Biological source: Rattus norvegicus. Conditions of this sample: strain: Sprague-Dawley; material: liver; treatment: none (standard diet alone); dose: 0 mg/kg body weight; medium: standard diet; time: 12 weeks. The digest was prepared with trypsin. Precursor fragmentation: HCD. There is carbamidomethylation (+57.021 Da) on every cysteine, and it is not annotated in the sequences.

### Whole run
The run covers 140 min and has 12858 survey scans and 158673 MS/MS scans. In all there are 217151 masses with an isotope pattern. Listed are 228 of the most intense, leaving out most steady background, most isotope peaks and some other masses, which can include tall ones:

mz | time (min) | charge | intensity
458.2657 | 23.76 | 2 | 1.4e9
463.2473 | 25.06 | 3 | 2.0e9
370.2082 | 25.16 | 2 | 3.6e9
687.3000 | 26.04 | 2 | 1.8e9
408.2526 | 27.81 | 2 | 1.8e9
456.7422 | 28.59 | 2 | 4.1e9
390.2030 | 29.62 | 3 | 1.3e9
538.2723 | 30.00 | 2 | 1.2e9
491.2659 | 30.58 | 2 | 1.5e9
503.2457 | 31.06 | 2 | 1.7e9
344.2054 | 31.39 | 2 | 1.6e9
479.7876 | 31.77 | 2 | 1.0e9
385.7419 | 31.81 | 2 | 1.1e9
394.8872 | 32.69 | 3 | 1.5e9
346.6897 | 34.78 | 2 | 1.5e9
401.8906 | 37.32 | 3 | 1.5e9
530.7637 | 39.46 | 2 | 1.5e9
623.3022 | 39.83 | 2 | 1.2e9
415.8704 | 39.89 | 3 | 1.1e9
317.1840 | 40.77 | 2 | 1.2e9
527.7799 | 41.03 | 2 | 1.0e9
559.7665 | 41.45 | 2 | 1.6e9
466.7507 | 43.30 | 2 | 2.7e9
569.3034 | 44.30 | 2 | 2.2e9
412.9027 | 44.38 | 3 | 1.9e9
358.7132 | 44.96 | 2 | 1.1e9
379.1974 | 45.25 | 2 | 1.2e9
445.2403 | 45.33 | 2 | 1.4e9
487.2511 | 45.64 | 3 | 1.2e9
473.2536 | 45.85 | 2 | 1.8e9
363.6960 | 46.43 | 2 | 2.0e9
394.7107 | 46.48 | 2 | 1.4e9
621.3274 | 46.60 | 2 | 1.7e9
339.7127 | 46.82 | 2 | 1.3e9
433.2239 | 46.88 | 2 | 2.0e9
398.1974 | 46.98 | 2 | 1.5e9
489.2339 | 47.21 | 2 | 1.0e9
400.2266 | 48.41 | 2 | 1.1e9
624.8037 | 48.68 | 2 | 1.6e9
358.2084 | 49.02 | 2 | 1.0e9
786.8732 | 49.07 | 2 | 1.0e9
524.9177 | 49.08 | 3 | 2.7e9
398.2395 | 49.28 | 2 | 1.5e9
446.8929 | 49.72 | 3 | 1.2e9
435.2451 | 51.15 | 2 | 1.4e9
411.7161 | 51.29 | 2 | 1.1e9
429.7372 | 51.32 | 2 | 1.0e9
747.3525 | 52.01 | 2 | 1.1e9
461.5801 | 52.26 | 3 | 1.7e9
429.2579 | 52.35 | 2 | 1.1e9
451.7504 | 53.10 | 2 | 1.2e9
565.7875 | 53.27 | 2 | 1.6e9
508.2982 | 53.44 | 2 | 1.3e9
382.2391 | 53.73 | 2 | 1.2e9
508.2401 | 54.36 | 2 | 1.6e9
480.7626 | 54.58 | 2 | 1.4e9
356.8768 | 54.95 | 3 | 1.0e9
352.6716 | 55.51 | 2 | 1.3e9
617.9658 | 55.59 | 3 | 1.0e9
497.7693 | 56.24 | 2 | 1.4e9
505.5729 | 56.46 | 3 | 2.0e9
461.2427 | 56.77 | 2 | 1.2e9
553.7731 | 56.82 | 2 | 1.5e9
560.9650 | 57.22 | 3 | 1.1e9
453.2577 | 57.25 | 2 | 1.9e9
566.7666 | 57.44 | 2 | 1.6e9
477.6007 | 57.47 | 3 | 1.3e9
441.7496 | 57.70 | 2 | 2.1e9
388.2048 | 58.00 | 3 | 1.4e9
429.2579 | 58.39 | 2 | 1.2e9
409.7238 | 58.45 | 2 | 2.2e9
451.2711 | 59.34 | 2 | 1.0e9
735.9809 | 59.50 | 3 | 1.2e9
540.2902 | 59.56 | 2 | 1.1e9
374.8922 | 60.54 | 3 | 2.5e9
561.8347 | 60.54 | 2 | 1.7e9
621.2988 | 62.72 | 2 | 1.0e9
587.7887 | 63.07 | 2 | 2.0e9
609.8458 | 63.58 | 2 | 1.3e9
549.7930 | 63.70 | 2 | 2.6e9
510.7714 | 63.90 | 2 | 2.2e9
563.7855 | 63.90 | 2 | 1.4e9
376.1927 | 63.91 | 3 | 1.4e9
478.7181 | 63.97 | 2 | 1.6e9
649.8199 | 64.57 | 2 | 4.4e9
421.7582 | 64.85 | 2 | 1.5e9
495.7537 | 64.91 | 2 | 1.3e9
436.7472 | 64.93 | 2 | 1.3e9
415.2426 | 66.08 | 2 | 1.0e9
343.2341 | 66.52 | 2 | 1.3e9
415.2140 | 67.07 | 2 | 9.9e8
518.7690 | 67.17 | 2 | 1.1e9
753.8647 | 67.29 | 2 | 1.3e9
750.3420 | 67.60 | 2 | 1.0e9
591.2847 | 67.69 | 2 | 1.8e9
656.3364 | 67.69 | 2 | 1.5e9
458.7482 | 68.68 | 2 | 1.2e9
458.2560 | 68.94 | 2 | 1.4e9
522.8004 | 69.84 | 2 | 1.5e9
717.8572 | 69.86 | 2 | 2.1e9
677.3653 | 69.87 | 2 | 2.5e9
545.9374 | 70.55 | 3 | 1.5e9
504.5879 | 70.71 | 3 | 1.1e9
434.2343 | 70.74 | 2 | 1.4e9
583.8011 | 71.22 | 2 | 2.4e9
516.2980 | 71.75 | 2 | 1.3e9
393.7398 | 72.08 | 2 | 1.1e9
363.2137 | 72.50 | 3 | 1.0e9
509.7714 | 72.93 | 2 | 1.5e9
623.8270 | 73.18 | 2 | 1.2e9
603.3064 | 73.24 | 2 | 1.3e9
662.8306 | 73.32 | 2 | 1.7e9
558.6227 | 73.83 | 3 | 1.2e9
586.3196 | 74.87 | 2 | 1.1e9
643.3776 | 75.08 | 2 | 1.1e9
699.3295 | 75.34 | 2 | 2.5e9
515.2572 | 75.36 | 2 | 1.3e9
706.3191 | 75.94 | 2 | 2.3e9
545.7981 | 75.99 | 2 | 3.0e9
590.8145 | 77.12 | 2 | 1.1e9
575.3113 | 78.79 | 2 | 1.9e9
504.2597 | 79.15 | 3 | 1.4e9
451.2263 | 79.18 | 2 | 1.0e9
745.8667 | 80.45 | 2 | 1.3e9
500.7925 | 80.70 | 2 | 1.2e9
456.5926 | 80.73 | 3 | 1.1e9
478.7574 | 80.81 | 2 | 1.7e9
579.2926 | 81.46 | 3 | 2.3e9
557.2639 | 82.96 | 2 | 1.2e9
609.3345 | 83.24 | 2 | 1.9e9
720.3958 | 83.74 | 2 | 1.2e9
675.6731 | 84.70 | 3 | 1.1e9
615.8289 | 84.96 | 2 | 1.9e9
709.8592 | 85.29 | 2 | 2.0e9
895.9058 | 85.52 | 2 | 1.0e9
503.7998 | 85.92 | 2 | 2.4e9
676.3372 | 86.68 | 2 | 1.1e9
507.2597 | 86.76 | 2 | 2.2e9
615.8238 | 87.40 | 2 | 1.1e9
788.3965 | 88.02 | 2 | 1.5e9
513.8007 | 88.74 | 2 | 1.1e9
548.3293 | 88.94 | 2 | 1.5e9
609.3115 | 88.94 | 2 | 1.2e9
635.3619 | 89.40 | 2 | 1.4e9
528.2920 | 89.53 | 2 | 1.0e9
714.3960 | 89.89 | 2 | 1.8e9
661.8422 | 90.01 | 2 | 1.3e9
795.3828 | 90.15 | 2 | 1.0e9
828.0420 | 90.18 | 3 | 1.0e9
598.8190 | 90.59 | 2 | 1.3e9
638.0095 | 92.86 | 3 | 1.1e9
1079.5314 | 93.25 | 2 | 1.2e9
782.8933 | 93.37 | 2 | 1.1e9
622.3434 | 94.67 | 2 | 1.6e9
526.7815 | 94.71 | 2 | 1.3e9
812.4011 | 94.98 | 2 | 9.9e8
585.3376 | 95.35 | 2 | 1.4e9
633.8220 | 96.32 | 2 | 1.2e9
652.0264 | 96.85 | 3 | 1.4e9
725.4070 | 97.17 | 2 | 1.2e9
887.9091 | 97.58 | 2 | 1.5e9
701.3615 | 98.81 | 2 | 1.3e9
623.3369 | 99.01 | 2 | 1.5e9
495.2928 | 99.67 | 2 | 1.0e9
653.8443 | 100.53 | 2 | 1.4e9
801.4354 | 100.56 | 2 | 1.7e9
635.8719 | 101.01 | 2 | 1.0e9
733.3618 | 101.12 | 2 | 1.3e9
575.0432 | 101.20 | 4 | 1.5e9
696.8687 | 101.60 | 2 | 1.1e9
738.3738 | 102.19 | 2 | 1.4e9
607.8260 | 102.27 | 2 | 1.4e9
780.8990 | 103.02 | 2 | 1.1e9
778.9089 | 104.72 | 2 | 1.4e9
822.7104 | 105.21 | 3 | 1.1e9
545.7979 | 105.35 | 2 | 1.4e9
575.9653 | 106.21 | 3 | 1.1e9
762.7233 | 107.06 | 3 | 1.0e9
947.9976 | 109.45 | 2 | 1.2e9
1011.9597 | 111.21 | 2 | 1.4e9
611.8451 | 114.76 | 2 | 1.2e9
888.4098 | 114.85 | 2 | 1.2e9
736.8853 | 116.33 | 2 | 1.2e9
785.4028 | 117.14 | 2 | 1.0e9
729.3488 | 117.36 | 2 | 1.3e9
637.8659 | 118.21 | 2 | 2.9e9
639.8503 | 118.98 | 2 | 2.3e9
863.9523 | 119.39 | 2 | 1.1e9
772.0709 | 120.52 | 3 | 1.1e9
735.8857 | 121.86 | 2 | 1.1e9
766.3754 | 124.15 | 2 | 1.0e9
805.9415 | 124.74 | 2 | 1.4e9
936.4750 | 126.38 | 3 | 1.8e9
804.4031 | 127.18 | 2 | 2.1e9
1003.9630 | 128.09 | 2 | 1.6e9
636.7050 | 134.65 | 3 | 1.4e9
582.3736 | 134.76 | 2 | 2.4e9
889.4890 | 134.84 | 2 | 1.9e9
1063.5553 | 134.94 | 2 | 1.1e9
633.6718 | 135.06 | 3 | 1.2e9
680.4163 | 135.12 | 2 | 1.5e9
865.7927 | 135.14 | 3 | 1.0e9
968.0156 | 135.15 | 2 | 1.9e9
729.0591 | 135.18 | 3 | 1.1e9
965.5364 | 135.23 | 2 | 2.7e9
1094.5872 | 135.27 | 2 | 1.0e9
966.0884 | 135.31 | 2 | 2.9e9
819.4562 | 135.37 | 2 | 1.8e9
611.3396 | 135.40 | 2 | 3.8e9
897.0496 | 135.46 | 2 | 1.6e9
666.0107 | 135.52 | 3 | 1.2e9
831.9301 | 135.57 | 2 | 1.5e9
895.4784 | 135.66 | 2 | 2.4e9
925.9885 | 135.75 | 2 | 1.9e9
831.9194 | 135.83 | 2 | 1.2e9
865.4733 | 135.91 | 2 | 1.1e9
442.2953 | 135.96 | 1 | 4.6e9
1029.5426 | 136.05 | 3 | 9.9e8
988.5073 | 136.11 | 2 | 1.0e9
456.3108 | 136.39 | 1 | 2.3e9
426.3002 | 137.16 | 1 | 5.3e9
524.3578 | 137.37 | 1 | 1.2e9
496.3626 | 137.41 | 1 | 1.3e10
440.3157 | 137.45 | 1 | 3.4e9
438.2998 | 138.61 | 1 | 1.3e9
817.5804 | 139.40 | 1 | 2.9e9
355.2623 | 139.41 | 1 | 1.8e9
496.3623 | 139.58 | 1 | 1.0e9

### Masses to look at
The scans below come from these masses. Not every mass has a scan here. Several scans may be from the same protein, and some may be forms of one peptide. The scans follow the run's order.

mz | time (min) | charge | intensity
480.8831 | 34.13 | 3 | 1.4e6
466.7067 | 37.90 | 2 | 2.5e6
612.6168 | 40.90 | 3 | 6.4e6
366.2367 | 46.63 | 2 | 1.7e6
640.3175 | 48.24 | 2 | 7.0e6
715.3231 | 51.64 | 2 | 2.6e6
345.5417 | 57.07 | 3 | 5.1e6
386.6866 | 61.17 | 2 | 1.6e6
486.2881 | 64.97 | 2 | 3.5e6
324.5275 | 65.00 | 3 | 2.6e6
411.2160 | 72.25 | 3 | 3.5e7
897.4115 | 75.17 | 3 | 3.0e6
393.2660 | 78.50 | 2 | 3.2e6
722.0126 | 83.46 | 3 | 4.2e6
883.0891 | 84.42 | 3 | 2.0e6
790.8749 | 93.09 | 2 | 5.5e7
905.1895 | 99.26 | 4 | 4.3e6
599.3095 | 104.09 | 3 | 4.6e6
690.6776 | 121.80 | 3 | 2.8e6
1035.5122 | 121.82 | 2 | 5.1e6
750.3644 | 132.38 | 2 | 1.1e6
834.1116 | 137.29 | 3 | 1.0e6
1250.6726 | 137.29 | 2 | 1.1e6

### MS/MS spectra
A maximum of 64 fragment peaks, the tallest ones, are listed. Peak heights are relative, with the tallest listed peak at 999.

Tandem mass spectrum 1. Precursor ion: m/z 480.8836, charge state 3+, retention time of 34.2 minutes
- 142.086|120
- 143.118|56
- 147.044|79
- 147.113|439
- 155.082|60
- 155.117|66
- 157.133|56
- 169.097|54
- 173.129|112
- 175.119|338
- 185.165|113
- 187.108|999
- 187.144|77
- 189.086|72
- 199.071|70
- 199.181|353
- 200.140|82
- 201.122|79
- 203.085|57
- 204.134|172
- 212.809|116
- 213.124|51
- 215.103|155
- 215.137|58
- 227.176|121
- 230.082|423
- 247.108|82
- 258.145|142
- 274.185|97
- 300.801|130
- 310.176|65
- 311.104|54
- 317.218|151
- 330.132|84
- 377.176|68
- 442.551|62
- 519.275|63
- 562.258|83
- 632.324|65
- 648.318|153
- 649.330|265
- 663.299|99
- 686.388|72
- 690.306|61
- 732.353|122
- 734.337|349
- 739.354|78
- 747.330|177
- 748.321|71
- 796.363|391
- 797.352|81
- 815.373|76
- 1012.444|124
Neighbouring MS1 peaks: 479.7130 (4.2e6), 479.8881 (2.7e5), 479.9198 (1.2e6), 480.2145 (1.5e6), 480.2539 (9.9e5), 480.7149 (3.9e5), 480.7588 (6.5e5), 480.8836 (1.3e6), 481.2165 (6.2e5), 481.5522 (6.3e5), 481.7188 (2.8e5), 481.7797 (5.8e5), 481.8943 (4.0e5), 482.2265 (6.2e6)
Hits:
#1 DVDVSEGPQHSDR (prob. 99%)
Fragment matches: y1 175.119, a2 187.108, b2 215.103, b3 330.132, y3 377.176, y12(2+) 663.299, y6 739.354, y7 796.363, y9 1012.444

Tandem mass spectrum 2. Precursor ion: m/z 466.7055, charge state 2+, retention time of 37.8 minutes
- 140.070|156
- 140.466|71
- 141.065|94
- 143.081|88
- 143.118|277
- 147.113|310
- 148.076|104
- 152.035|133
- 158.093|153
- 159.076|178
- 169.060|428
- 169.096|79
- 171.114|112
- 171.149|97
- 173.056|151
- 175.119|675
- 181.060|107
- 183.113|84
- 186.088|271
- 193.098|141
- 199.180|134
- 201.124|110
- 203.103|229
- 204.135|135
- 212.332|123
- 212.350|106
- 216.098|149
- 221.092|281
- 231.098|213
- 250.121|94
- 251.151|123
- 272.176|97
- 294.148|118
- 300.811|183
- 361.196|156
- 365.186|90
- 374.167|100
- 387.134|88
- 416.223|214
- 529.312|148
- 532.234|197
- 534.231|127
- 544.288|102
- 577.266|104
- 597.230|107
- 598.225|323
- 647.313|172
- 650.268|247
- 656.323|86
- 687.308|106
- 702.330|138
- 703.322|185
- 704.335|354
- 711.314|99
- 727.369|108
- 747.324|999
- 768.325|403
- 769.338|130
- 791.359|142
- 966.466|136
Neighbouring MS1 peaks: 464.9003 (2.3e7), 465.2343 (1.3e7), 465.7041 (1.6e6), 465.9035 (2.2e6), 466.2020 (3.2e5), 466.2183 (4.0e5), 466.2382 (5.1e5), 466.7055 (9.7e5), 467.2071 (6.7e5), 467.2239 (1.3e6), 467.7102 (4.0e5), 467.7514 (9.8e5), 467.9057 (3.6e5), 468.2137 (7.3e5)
Hits:
#1 GQPCEWR (prob. 45%)
#2 other (prob. 55%)
Fragment matches: a2 158.093, b2-NH3 169.060, y1 175.119, b2 186.088, y2 361.196, y5(2+) 374.167, internal PCE 387.134, y4 650.268, y5 747.324

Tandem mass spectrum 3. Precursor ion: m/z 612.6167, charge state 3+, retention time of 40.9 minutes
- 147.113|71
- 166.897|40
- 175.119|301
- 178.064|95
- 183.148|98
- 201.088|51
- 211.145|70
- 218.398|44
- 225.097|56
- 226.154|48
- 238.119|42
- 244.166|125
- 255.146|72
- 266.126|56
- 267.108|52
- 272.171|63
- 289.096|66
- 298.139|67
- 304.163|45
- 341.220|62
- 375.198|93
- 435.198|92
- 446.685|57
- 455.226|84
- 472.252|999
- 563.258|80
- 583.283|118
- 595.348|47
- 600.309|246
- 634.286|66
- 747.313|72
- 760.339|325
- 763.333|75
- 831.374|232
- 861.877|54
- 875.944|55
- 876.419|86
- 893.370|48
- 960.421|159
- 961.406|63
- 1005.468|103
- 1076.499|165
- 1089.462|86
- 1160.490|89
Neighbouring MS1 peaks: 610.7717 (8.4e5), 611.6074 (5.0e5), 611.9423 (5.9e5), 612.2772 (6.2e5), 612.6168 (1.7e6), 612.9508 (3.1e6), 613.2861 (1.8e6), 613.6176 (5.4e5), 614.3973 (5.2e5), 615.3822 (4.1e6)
Hits:
#1 LPAEHQAEEACQPAER (prob. 99%)
Fragment matches: y1 175.119, a2 183.148, internal AE 201.088, b2 211.145, internal HQ 266.126, internal EH 267.108, internal CQ 289.096, internal PAE 298.139, y2 304.163, y3 375.198, internal PAEH 435.198, y4-NH3 455.226, y4 472.252, internal PAEHQ 563.258, y5-NH3 583.283, y5 600.309, y6 760.339, y7 831.374, y15(2+) 861.877, b8 876.419, y8 960.421, b9 1005.468, b10 1076.499, y9 1089.462, y10 1160.490

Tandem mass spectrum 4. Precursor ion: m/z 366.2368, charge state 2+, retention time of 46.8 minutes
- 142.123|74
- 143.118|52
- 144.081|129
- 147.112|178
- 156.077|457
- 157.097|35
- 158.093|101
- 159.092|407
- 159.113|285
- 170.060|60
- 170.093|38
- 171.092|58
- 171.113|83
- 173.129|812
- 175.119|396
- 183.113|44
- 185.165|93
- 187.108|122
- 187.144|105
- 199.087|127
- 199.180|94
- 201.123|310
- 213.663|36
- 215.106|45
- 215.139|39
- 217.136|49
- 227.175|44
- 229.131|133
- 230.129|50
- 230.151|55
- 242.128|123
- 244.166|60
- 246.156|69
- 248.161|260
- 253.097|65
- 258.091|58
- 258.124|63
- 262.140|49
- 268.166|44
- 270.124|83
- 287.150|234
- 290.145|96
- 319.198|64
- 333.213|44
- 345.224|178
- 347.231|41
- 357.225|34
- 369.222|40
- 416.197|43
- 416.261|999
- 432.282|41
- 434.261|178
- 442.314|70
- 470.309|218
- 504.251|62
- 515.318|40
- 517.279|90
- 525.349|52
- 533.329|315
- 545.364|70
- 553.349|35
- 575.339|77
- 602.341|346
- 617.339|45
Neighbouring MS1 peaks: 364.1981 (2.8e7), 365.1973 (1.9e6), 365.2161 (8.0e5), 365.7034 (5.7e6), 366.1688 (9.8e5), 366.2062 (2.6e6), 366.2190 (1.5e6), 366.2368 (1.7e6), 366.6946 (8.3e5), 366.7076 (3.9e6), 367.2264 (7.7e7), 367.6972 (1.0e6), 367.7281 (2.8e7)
Hits:
#1 SVIIATK (prob. 90%)
Fragment matches: y1 147.112, a2 159.113, b2 187.108, y2-H2O 230.151, y2 248.161, y3 319.198, y4 432.282, y5 545.364

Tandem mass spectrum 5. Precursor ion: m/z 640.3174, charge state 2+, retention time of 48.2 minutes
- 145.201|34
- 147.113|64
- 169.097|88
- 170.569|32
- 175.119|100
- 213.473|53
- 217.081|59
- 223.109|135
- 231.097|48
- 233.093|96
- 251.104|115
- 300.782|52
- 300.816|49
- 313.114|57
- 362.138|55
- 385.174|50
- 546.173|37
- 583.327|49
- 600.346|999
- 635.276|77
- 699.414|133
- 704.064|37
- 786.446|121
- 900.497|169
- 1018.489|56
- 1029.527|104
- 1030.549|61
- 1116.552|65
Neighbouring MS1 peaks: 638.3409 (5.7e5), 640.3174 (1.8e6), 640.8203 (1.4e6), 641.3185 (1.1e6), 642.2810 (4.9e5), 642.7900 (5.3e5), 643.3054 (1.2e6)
Hits:
#1 YSENSVPVTQR (prob. 99%)
Fragment matches: y1 175.119, internal SE 217.081, a2 223.109, b2-H2O 233.093, b2 251.104, b3-H2O 362.138, y5-NH3 583.327, y5 600.346, y6 699.414, y7 786.446, y8 900.497, y9 1029.527, y10 1116.552

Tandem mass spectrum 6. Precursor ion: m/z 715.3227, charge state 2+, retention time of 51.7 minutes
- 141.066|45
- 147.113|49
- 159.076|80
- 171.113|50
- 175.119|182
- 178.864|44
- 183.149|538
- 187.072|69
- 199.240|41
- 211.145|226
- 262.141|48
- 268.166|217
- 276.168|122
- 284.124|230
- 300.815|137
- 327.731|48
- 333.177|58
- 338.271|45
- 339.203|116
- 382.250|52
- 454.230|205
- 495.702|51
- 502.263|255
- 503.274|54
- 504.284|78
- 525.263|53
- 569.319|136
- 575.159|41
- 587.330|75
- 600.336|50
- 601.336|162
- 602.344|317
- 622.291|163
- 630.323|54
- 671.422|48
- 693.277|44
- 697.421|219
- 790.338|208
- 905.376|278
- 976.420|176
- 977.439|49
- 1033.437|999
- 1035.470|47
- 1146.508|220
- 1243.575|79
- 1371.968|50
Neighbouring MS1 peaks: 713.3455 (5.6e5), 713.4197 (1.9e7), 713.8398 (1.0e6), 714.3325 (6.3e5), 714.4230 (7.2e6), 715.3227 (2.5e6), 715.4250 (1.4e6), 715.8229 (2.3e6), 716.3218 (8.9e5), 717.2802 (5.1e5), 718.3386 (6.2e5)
Hits:
#1 ADPLGADCQPETR (prob. 99%)
Fragment matches: a2 159.076, internal LG 171.113, y1 175.119, internal PL-CO 183.149, b2 187.072, internal PL 211.145, internal PLG 268.166, y2 276.168, b3 284.124, internal PLGA 339.203, b5 454.230, y4 502.263, b6 525.263, y11(2+) 622.291, y5 630.323, y7 905.376, y8 976.420, y9 1033.437, y11 1243.575

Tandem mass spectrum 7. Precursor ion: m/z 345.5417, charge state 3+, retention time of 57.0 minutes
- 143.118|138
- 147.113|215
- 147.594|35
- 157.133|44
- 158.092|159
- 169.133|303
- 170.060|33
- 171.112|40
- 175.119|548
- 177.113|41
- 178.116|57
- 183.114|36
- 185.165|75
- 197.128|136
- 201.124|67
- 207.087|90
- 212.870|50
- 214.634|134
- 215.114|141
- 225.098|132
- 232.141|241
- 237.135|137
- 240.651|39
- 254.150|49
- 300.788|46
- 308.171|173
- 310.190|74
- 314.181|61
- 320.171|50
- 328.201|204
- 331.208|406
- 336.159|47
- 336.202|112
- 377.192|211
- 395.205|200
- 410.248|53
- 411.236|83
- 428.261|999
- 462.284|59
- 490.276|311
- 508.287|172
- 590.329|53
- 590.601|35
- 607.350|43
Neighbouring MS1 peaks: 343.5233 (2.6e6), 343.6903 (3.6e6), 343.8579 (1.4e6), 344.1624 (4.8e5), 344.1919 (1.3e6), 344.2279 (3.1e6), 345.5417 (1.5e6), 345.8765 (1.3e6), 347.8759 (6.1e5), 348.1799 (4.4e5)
Hits:
#1 AVHSLVPVGR (prob. 99%)
Fragment matches: a2 143.118, y1-NH3 158.092, internal VP-CO 169.133, b2 171.112, y1 175.119, internal SL-H2O 183.114, internal VP 197.128, internal SL 201.124, internal HS-H2O 207.087, y4(2+) 214.634, y2-NH3 215.114, internal HS 225.098, y2 232.141, internal VH 237.135, internal PVG 254.150, b3 308.171, y3-NH3 314.181, y3 331.208, b4-H2O 377.192, b4 395.205, y4-H2O 410.248, y4-NH3 411.236, y4 428.261, b5-H2O 490.276, b5 508.287, b6 607.350

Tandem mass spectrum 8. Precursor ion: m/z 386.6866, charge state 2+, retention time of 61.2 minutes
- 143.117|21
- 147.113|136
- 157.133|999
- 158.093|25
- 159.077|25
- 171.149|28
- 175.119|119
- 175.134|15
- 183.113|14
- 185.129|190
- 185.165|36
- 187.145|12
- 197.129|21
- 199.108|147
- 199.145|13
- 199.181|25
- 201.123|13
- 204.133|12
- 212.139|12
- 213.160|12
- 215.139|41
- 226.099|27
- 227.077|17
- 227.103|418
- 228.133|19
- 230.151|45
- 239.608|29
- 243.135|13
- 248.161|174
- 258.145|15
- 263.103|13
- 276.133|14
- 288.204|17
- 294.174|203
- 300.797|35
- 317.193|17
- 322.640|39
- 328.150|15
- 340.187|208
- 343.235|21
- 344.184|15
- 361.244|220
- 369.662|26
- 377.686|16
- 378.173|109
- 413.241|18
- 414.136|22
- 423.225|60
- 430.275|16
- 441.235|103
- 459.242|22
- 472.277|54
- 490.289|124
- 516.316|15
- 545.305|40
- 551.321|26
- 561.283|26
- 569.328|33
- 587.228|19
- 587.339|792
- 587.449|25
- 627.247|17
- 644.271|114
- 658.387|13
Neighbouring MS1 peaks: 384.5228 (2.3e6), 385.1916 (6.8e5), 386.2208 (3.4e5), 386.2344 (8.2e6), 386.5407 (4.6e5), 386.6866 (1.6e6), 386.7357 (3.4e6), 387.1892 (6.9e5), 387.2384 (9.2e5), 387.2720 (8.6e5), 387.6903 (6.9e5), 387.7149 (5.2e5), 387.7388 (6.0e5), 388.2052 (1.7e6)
Hits: no peptide assigned

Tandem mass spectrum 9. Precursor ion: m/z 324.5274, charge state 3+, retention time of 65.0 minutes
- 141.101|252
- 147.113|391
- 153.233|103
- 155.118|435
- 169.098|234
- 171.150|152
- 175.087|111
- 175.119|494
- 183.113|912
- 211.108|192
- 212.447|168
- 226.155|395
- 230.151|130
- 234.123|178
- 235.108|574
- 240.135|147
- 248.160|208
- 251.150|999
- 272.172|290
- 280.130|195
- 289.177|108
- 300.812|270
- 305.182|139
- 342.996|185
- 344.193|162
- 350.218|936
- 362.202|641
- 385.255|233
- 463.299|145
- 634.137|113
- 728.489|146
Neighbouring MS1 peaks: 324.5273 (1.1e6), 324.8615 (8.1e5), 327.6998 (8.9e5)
Hits:
#1 LHVIFGGTK (prob. 99%)
Fragment matches: y1 147.113, y2-H2O 230.151, y2 248.160, b2 251.150, y3 305.182, y4-H2O 344.193, b3 350.218, y4 362.202, b4 463.299

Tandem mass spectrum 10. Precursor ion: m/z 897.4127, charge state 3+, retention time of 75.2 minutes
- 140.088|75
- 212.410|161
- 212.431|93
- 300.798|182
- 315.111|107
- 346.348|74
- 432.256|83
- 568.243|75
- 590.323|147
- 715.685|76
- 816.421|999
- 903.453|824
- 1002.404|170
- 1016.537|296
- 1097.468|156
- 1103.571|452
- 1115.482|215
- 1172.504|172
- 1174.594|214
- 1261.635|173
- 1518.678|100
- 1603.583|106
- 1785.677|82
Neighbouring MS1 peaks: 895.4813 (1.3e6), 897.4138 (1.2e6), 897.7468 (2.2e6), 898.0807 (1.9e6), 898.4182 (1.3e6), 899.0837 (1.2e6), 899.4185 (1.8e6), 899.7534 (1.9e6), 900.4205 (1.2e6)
Hits:
#1 EEQGKGDEEIGPCSASLSPEGTGVTR (prob. 90%)
Fragment matches: internal GPC 315.111, y4 432.256, y6 590.323, y8 816.421, y9 903.453, b9 1002.404, y10 1016.537, b10-H2O 1097.468, y11 1103.571, b10 1115.482, b11 1172.504, y12 1174.594, y13 1261.635

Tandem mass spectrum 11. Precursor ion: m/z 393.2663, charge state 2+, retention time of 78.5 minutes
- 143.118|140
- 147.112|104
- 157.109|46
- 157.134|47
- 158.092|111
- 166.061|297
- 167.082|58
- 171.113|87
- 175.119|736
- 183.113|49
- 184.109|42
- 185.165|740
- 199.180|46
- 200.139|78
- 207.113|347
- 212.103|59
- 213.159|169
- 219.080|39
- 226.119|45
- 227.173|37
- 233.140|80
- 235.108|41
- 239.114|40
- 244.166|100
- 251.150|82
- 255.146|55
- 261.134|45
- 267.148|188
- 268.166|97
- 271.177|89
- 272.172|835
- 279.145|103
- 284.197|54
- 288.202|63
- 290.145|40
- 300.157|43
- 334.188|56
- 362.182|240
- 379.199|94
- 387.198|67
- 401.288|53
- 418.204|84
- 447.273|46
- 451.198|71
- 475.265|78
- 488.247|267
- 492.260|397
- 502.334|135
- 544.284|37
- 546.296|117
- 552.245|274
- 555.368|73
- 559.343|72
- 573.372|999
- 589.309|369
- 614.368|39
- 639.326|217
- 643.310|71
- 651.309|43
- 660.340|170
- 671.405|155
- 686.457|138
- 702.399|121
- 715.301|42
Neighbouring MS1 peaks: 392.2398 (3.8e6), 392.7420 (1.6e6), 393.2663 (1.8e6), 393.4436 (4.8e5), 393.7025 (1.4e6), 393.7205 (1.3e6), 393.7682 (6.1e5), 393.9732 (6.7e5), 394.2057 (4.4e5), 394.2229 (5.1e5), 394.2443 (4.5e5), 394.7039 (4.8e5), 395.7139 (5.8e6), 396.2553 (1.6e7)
Hits:
#1 VIATLLR (prob. 98%)
Fragment matches: y1-H2O 157.109, y1-NH3 158.092, y1 175.119, a2 185.165, b2 213.159, y2-NH3 271.177, b3 284.197, y2 288.202, y3 401.288, y4 502.334, y5-H2O 555.368, y5 573.372, y6 686.457

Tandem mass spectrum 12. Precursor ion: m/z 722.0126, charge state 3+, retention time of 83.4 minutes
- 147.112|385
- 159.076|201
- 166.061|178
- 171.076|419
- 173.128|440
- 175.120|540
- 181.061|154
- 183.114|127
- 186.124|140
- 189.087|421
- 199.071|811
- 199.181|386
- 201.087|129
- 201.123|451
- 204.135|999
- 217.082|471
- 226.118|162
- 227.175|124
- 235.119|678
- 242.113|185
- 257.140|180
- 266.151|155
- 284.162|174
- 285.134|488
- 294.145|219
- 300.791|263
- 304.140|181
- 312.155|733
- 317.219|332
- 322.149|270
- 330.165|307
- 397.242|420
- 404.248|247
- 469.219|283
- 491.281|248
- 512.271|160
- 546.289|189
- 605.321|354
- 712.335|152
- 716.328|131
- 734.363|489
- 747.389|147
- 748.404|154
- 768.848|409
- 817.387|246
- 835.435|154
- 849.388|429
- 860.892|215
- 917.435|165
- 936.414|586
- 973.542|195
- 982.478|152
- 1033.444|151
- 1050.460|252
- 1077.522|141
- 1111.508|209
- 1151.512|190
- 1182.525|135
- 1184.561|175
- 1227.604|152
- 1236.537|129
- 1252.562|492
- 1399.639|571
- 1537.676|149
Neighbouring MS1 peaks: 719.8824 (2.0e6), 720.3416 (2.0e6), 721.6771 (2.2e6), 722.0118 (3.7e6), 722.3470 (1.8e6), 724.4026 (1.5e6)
Hits:
#1 ESLISPHFTTNSDENSSIGK selected as M+1 (prob. 99%)
Fragment matches: y1 147.112, internal SL-CO 173.128, internal SL-H2O 183.114, y2-H2O 186.124, a2 189.087, b2-H2O 199.071, internal LI-CO 199.181, internal SL 201.123, y2 204.135, b2 217.082, internal LI 227.175, internal PH 235.119, internal HF-CO 257.140, internal HF 285.134, internal SPH-H2O 304.140, b3-H2O 312.155, y3 317.219, internal SPH 322.149, b3 330.165, y4 404.248, internal SPHF 469.219, y5 491.281, b5-H2O 512.271, y6 605.321, y7 734.363, y14(2+) 768.848, y15(2+) 817.387, y8 849.388, y16(2+) 860.892, y17(2+) 917.435, y9 936.414, y10-NH3 1033.444, y10 1050.460, y11 1151.512, b11 1227.604, y12 1252.562, y13 1399.639

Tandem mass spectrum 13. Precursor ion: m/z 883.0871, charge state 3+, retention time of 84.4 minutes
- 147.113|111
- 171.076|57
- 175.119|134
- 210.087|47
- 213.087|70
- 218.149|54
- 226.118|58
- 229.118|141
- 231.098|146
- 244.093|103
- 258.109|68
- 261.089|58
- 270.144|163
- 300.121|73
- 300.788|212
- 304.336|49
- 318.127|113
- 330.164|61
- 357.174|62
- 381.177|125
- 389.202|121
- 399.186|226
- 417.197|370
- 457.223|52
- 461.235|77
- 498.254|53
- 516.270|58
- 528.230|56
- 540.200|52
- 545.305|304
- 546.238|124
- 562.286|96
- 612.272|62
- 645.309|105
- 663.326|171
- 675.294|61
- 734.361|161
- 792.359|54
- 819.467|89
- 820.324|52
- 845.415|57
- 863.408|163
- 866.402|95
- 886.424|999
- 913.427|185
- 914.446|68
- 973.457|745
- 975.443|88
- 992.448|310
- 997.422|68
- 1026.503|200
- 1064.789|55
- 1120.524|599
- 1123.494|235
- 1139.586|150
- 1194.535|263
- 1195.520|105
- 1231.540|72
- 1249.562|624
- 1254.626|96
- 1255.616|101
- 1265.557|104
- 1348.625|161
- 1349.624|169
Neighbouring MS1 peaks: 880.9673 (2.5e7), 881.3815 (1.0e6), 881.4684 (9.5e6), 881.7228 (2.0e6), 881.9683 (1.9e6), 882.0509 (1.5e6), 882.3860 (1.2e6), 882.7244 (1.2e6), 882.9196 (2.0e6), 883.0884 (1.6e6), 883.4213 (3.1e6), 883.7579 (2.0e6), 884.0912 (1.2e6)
Hits:
#1 KVEQGNQELLDQAAMEEATTNEAK (prob. 99%)
Fragment matches: y1 147.113, y2 218.149, y3-NH3 330.164, internal VEQ 357.174, b8(2+) 457.223, y4 461.235, y5 562.286, y6-H2O 645.309, y6 663.326, y7 734.361, y8-H2O 845.415, y8 863.408, b8 913.427, y9-NH3 975.443, y9 992.448, b9 1026.503, y10 1123.494, b10 1139.586, y11 1194.535, b11 1254.626, y12 1265.557

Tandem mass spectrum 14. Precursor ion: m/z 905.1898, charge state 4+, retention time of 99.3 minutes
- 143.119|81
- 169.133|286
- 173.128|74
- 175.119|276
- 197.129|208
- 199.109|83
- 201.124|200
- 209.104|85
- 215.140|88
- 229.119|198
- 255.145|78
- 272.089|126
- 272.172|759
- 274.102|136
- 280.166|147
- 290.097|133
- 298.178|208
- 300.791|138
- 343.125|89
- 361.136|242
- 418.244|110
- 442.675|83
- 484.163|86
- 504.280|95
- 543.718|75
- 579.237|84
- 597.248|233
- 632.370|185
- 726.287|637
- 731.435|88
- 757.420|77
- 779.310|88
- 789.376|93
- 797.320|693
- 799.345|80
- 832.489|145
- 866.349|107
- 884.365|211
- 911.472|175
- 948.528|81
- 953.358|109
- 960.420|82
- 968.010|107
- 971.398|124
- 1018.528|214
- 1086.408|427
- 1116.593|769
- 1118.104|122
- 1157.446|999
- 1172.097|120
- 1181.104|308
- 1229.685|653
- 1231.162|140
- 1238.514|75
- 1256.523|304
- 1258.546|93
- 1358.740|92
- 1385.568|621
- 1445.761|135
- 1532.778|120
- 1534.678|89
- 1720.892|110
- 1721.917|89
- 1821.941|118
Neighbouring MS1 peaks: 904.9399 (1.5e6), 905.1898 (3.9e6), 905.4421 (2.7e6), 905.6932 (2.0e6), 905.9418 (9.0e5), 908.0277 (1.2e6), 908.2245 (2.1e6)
Hits:
#1 HACDLEASSDAVEPVTLTSTSSEPGKDTVTISGVR selected as M+1 (prob. 99%)
Fragment matches: internal PV-CO 169.133, internal VT-CO 173.128, y1 175.119, internal PV 197.129, internal VT 201.124, b2 209.104, internal TL 215.140, internal DL 229.119, internal SSD-H2O 272.089, internal SDA 274.102, internal PVT-H2O 280.166, internal SSD 290.097, internal PVT 298.178, internal ASSD 361.136, y4 418.244, b8(2+) 442.675, b4 484.163, b10(2+) 543.718, b11(2+) 579.237, b5 597.248, y6 632.370, b6 726.287, y7 731.435, b7-H2O 779.310, b7 797.320, y8 832.489, b8-H2O 866.349, b8 884.365, y18(2+) 911.472, y19(2+) 968.010, b9 971.398, y20(2+) 1018.528, b10 1086.408, y22(2+) 1116.593, b11 1157.446, y23-H2O(2+) 1172.097, y23(2+) 1181.104, y12 1229.685, b12-H2O 1238.514, b12 1256.523, y13 1358.740, b13 1385.568, y14 1445.761, y15 1532.778, b30-H2O(2+) 1534.678, y17 1720.892, y18 1821.941

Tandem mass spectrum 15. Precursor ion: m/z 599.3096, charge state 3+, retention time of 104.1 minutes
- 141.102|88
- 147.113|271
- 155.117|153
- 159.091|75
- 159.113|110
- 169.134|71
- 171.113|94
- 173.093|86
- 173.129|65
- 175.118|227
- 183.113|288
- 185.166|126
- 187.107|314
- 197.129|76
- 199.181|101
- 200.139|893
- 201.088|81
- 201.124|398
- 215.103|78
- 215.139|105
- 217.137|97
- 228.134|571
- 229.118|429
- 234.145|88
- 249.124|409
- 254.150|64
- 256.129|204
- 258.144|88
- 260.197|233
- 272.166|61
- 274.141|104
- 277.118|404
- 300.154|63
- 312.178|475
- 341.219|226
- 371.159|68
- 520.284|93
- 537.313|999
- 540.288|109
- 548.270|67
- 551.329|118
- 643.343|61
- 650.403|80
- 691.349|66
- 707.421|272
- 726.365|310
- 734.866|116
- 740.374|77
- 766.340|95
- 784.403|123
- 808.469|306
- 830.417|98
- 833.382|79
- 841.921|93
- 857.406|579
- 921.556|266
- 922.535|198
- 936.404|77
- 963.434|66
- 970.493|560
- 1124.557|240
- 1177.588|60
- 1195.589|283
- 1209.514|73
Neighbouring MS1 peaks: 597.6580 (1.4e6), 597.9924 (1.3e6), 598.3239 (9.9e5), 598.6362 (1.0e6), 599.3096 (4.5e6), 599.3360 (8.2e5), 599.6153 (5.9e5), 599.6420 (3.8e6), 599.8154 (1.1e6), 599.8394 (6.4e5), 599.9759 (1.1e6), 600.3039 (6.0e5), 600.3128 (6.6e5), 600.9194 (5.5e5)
Hits:
#1 LDVSSVASDTERFELK (prob. 99%)
Fragment matches: y1 147.113, a2 201.124, b2 229.118, internal VSS-H2O 256.129, internal SVA 258.144, y2 260.197, internal VSS 274.141, y12(2+) 691.349, y13(2+) 734.866, y14(2+) 784.403, y15(2+) 841.921, y9 1124.557, y10-H2O 1177.588, y10 1195.589

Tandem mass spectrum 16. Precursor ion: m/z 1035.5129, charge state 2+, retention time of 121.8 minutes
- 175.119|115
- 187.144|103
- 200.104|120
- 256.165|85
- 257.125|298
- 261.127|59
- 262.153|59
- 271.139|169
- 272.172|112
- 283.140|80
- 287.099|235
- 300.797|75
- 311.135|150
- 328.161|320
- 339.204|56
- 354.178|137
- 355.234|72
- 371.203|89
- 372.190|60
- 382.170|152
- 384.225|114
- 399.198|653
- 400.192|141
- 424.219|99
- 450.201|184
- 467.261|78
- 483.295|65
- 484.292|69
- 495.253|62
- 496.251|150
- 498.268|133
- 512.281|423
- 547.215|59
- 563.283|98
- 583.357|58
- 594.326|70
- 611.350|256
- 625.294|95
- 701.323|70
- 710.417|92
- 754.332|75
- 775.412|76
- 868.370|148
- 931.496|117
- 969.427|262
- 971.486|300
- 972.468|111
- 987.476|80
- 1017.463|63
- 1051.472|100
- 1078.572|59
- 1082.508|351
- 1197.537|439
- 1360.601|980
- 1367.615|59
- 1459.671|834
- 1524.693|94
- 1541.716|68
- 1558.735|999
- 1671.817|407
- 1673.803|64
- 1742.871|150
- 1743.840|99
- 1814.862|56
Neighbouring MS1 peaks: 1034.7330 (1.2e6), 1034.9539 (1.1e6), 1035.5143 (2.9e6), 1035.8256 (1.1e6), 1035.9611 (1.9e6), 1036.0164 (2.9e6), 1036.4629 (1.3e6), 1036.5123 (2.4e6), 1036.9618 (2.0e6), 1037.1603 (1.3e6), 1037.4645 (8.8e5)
Hits:
#1 GAQAAIVVYDITNEESFSR (prob. 99%)
Fragment matches: y1 175.119, internal AQ 200.104, internal AAI 256.165, b3 257.125, y2 262.153, internal AQA 271.139, b4-NH3 311.135, b4 328.161, internal AAIV 355.234, a5 371.203, b5-NH3 382.170, internal QAAI 384.225, b5 399.198, b6-NH3 495.253, y4 496.251, b6 512.281, a7 583.357, b7-NH3 594.326, b7 611.350, y5 625.294, b8 710.417, y6 754.332, y7 868.370, y8 969.427, y17(2+) 971.486, y9 1082.508, y10 1197.537, y11 1360.601, y12 1459.671, y13-NH3 1541.716, y13 1558.735, y14 1671.817, y15 1742.871

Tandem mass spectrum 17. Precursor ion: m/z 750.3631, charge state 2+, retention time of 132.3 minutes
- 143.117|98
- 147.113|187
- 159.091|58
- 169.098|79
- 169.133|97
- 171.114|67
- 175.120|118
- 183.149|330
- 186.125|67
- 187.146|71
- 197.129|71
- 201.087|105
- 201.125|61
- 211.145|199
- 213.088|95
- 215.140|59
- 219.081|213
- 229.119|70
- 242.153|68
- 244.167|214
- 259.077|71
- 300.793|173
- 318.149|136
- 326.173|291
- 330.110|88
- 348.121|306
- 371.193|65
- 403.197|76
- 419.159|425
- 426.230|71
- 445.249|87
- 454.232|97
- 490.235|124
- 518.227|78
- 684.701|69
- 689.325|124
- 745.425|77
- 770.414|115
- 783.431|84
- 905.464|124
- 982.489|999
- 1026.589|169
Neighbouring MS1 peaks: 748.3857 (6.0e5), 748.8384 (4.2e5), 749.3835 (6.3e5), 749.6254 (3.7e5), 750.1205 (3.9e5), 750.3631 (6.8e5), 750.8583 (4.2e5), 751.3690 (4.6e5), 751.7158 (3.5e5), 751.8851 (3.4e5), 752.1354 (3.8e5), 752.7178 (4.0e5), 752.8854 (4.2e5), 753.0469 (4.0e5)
Hits:
#1 AEM(+15.99)AVPDFSELFK (prob. 90%)
Fragment matches: y1 147.113, b2 201.087, internal M(+15.99)AV 318.149, b3-H2O 330.110, b3 348.121, b4 419.159, b5-CH4SO 454.232, a5 490.235, b5 518.227, y6 770.414, y8 982.489

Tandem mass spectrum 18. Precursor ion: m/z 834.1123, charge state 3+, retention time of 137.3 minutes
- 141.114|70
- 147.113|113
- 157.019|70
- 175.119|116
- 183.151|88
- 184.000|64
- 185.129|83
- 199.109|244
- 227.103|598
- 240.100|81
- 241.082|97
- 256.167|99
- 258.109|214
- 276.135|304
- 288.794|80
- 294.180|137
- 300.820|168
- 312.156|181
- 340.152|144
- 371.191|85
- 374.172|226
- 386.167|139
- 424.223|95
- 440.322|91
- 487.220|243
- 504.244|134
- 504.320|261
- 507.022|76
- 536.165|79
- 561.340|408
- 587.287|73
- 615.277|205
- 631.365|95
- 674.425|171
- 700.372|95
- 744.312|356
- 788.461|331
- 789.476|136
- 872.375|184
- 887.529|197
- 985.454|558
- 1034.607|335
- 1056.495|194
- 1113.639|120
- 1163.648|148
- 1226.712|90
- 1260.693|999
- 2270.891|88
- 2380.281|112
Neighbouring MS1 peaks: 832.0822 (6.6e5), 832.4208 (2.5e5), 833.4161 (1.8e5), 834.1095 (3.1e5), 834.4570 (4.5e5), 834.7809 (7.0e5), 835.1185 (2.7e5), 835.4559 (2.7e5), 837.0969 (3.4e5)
Hits:
#1 (-17.03)-QDIFQEQLAAIPEFVNLGPLFK (prob. 99%)
Fragment matches: y1 147.113, internal LA 185.129, internal PE-CO 199.109, internal PE 227.103, internal QE-H2O 240.100, internal LAA 256.167, internal QE 258.109, internal FQ 276.135, y2 294.180, a3 312.156, b3 340.152, internal EQL 371.191, internal PEF 374.172, internal QEQ 386.167, b4 487.220, internal DIFQ 504.244, y4 504.320, y5 561.340, b5 615.277, y6 674.425, b6 744.312, y7 788.461, b7 872.375, y8 887.529, b8 985.454, y9 1034.607, b9 1056.495, y10 1163.648, y11 1260.693

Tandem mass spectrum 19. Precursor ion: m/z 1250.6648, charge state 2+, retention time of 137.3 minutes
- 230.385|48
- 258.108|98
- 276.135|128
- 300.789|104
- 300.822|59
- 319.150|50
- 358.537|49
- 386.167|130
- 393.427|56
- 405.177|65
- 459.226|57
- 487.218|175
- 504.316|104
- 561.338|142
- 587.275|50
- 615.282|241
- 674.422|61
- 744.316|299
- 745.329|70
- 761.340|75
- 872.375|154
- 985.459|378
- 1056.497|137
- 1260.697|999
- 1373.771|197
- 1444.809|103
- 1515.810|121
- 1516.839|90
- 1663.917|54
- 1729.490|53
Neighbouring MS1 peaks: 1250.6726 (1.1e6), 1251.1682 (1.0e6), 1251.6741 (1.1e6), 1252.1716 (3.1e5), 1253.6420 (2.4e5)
The same neutral mass as scan 18, in a different charge state and at about the same time. Shared peaks include scan 18's b6, b7, b8, b9, y4, y5, y6 and y11.
Hits:
#1 (-17.03)-QDIFQEQLAAIPEFVNLGPLFK (prob. 99%)
Fragment matches: internal QE 258.108, internal FQ 276.135, internal QEQ 386.167, internal FQE 405.177, b4 487.218, y4 504.316, y5 561.338, y6 674.422, b6 744.316, b7 872.375, b8 985.459, b9 1056.497, y11 1260.697, y12 1373.771, y13 1444.809

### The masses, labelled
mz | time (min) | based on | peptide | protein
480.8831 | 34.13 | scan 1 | DVDVSEGPQHSDR | Lrba
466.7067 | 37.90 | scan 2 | GQPCEWR (only a guess) | Atp13a1, if the peptide is right
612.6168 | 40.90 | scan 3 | LPAEHQAEEACQPAER | Lrba
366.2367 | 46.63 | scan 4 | SVIIATK | Lrba
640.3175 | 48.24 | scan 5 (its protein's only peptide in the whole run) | YSENSVPVTQR | Smim26 (rests on one peptide)
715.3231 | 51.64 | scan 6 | ADPLGADCQPETR | Hgsnat
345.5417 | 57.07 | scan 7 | AVHSLVPVGR | Lrba
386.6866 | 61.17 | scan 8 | not assigned | -
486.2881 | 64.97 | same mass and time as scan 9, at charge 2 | LHVIFGGTK | Atp13a1
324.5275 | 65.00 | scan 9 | LHVIFGGTK | Atp13a1
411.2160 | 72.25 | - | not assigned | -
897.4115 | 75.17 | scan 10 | EEQGKGDEEIGPCSASLSPEGTGVTR | Lrba
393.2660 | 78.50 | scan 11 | VIATLLR | Lrba
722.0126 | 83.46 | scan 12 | ESLISPHFTTNSDENSSIGK selected as M+1 | Lrba
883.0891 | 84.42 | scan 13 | KVEQGNQELLDQAAMEEATTNEAK | Lrba
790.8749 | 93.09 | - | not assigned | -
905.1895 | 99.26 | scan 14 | HACDLEASSDAVEPVTLTSTSSEPGKDTVTISGVR selected as M+1 | Lrba
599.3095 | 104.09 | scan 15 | LDVSSVASDTERFELK | Lrba
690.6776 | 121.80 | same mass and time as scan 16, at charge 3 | GAQAAIVVYDITNEESFSR | Rab5a
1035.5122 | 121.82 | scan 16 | GAQAAIVVYDITNEESFSR | Rab5a
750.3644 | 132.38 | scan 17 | AEM(+15.99)AVPDFSELFK | Atp13a1
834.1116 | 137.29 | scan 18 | (-17.03)-QDIFQEQLAAIPEFVNLGPLFK | Copg2
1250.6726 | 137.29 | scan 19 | (-17.03)-QDIFQEQLAAIPEFVNLGPLFK | Copg2

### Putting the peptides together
- Scans 1, 3, 4, 7, 10, 11, 12, 13, 14 and 15: 10 peptides of Lipopolysaccharide-responsive and beige-like anchor protein (Lrba, A0A0G2JYR4). These scans cover residues 821-827, 938-976, 978-997, 1017-1075, 1136-1151, 1265-1280, 1497-1506 and 1751-1757 of its 2883 residues.
- Scans 9 and 17: 2 peptides of Endoplasmic reticulum transmembrane helix translocase (Atp13a1, A6KAB6). These scans cover residues 221-233 and 375-383 of its 1197 residues. Scan 2 may belong here too.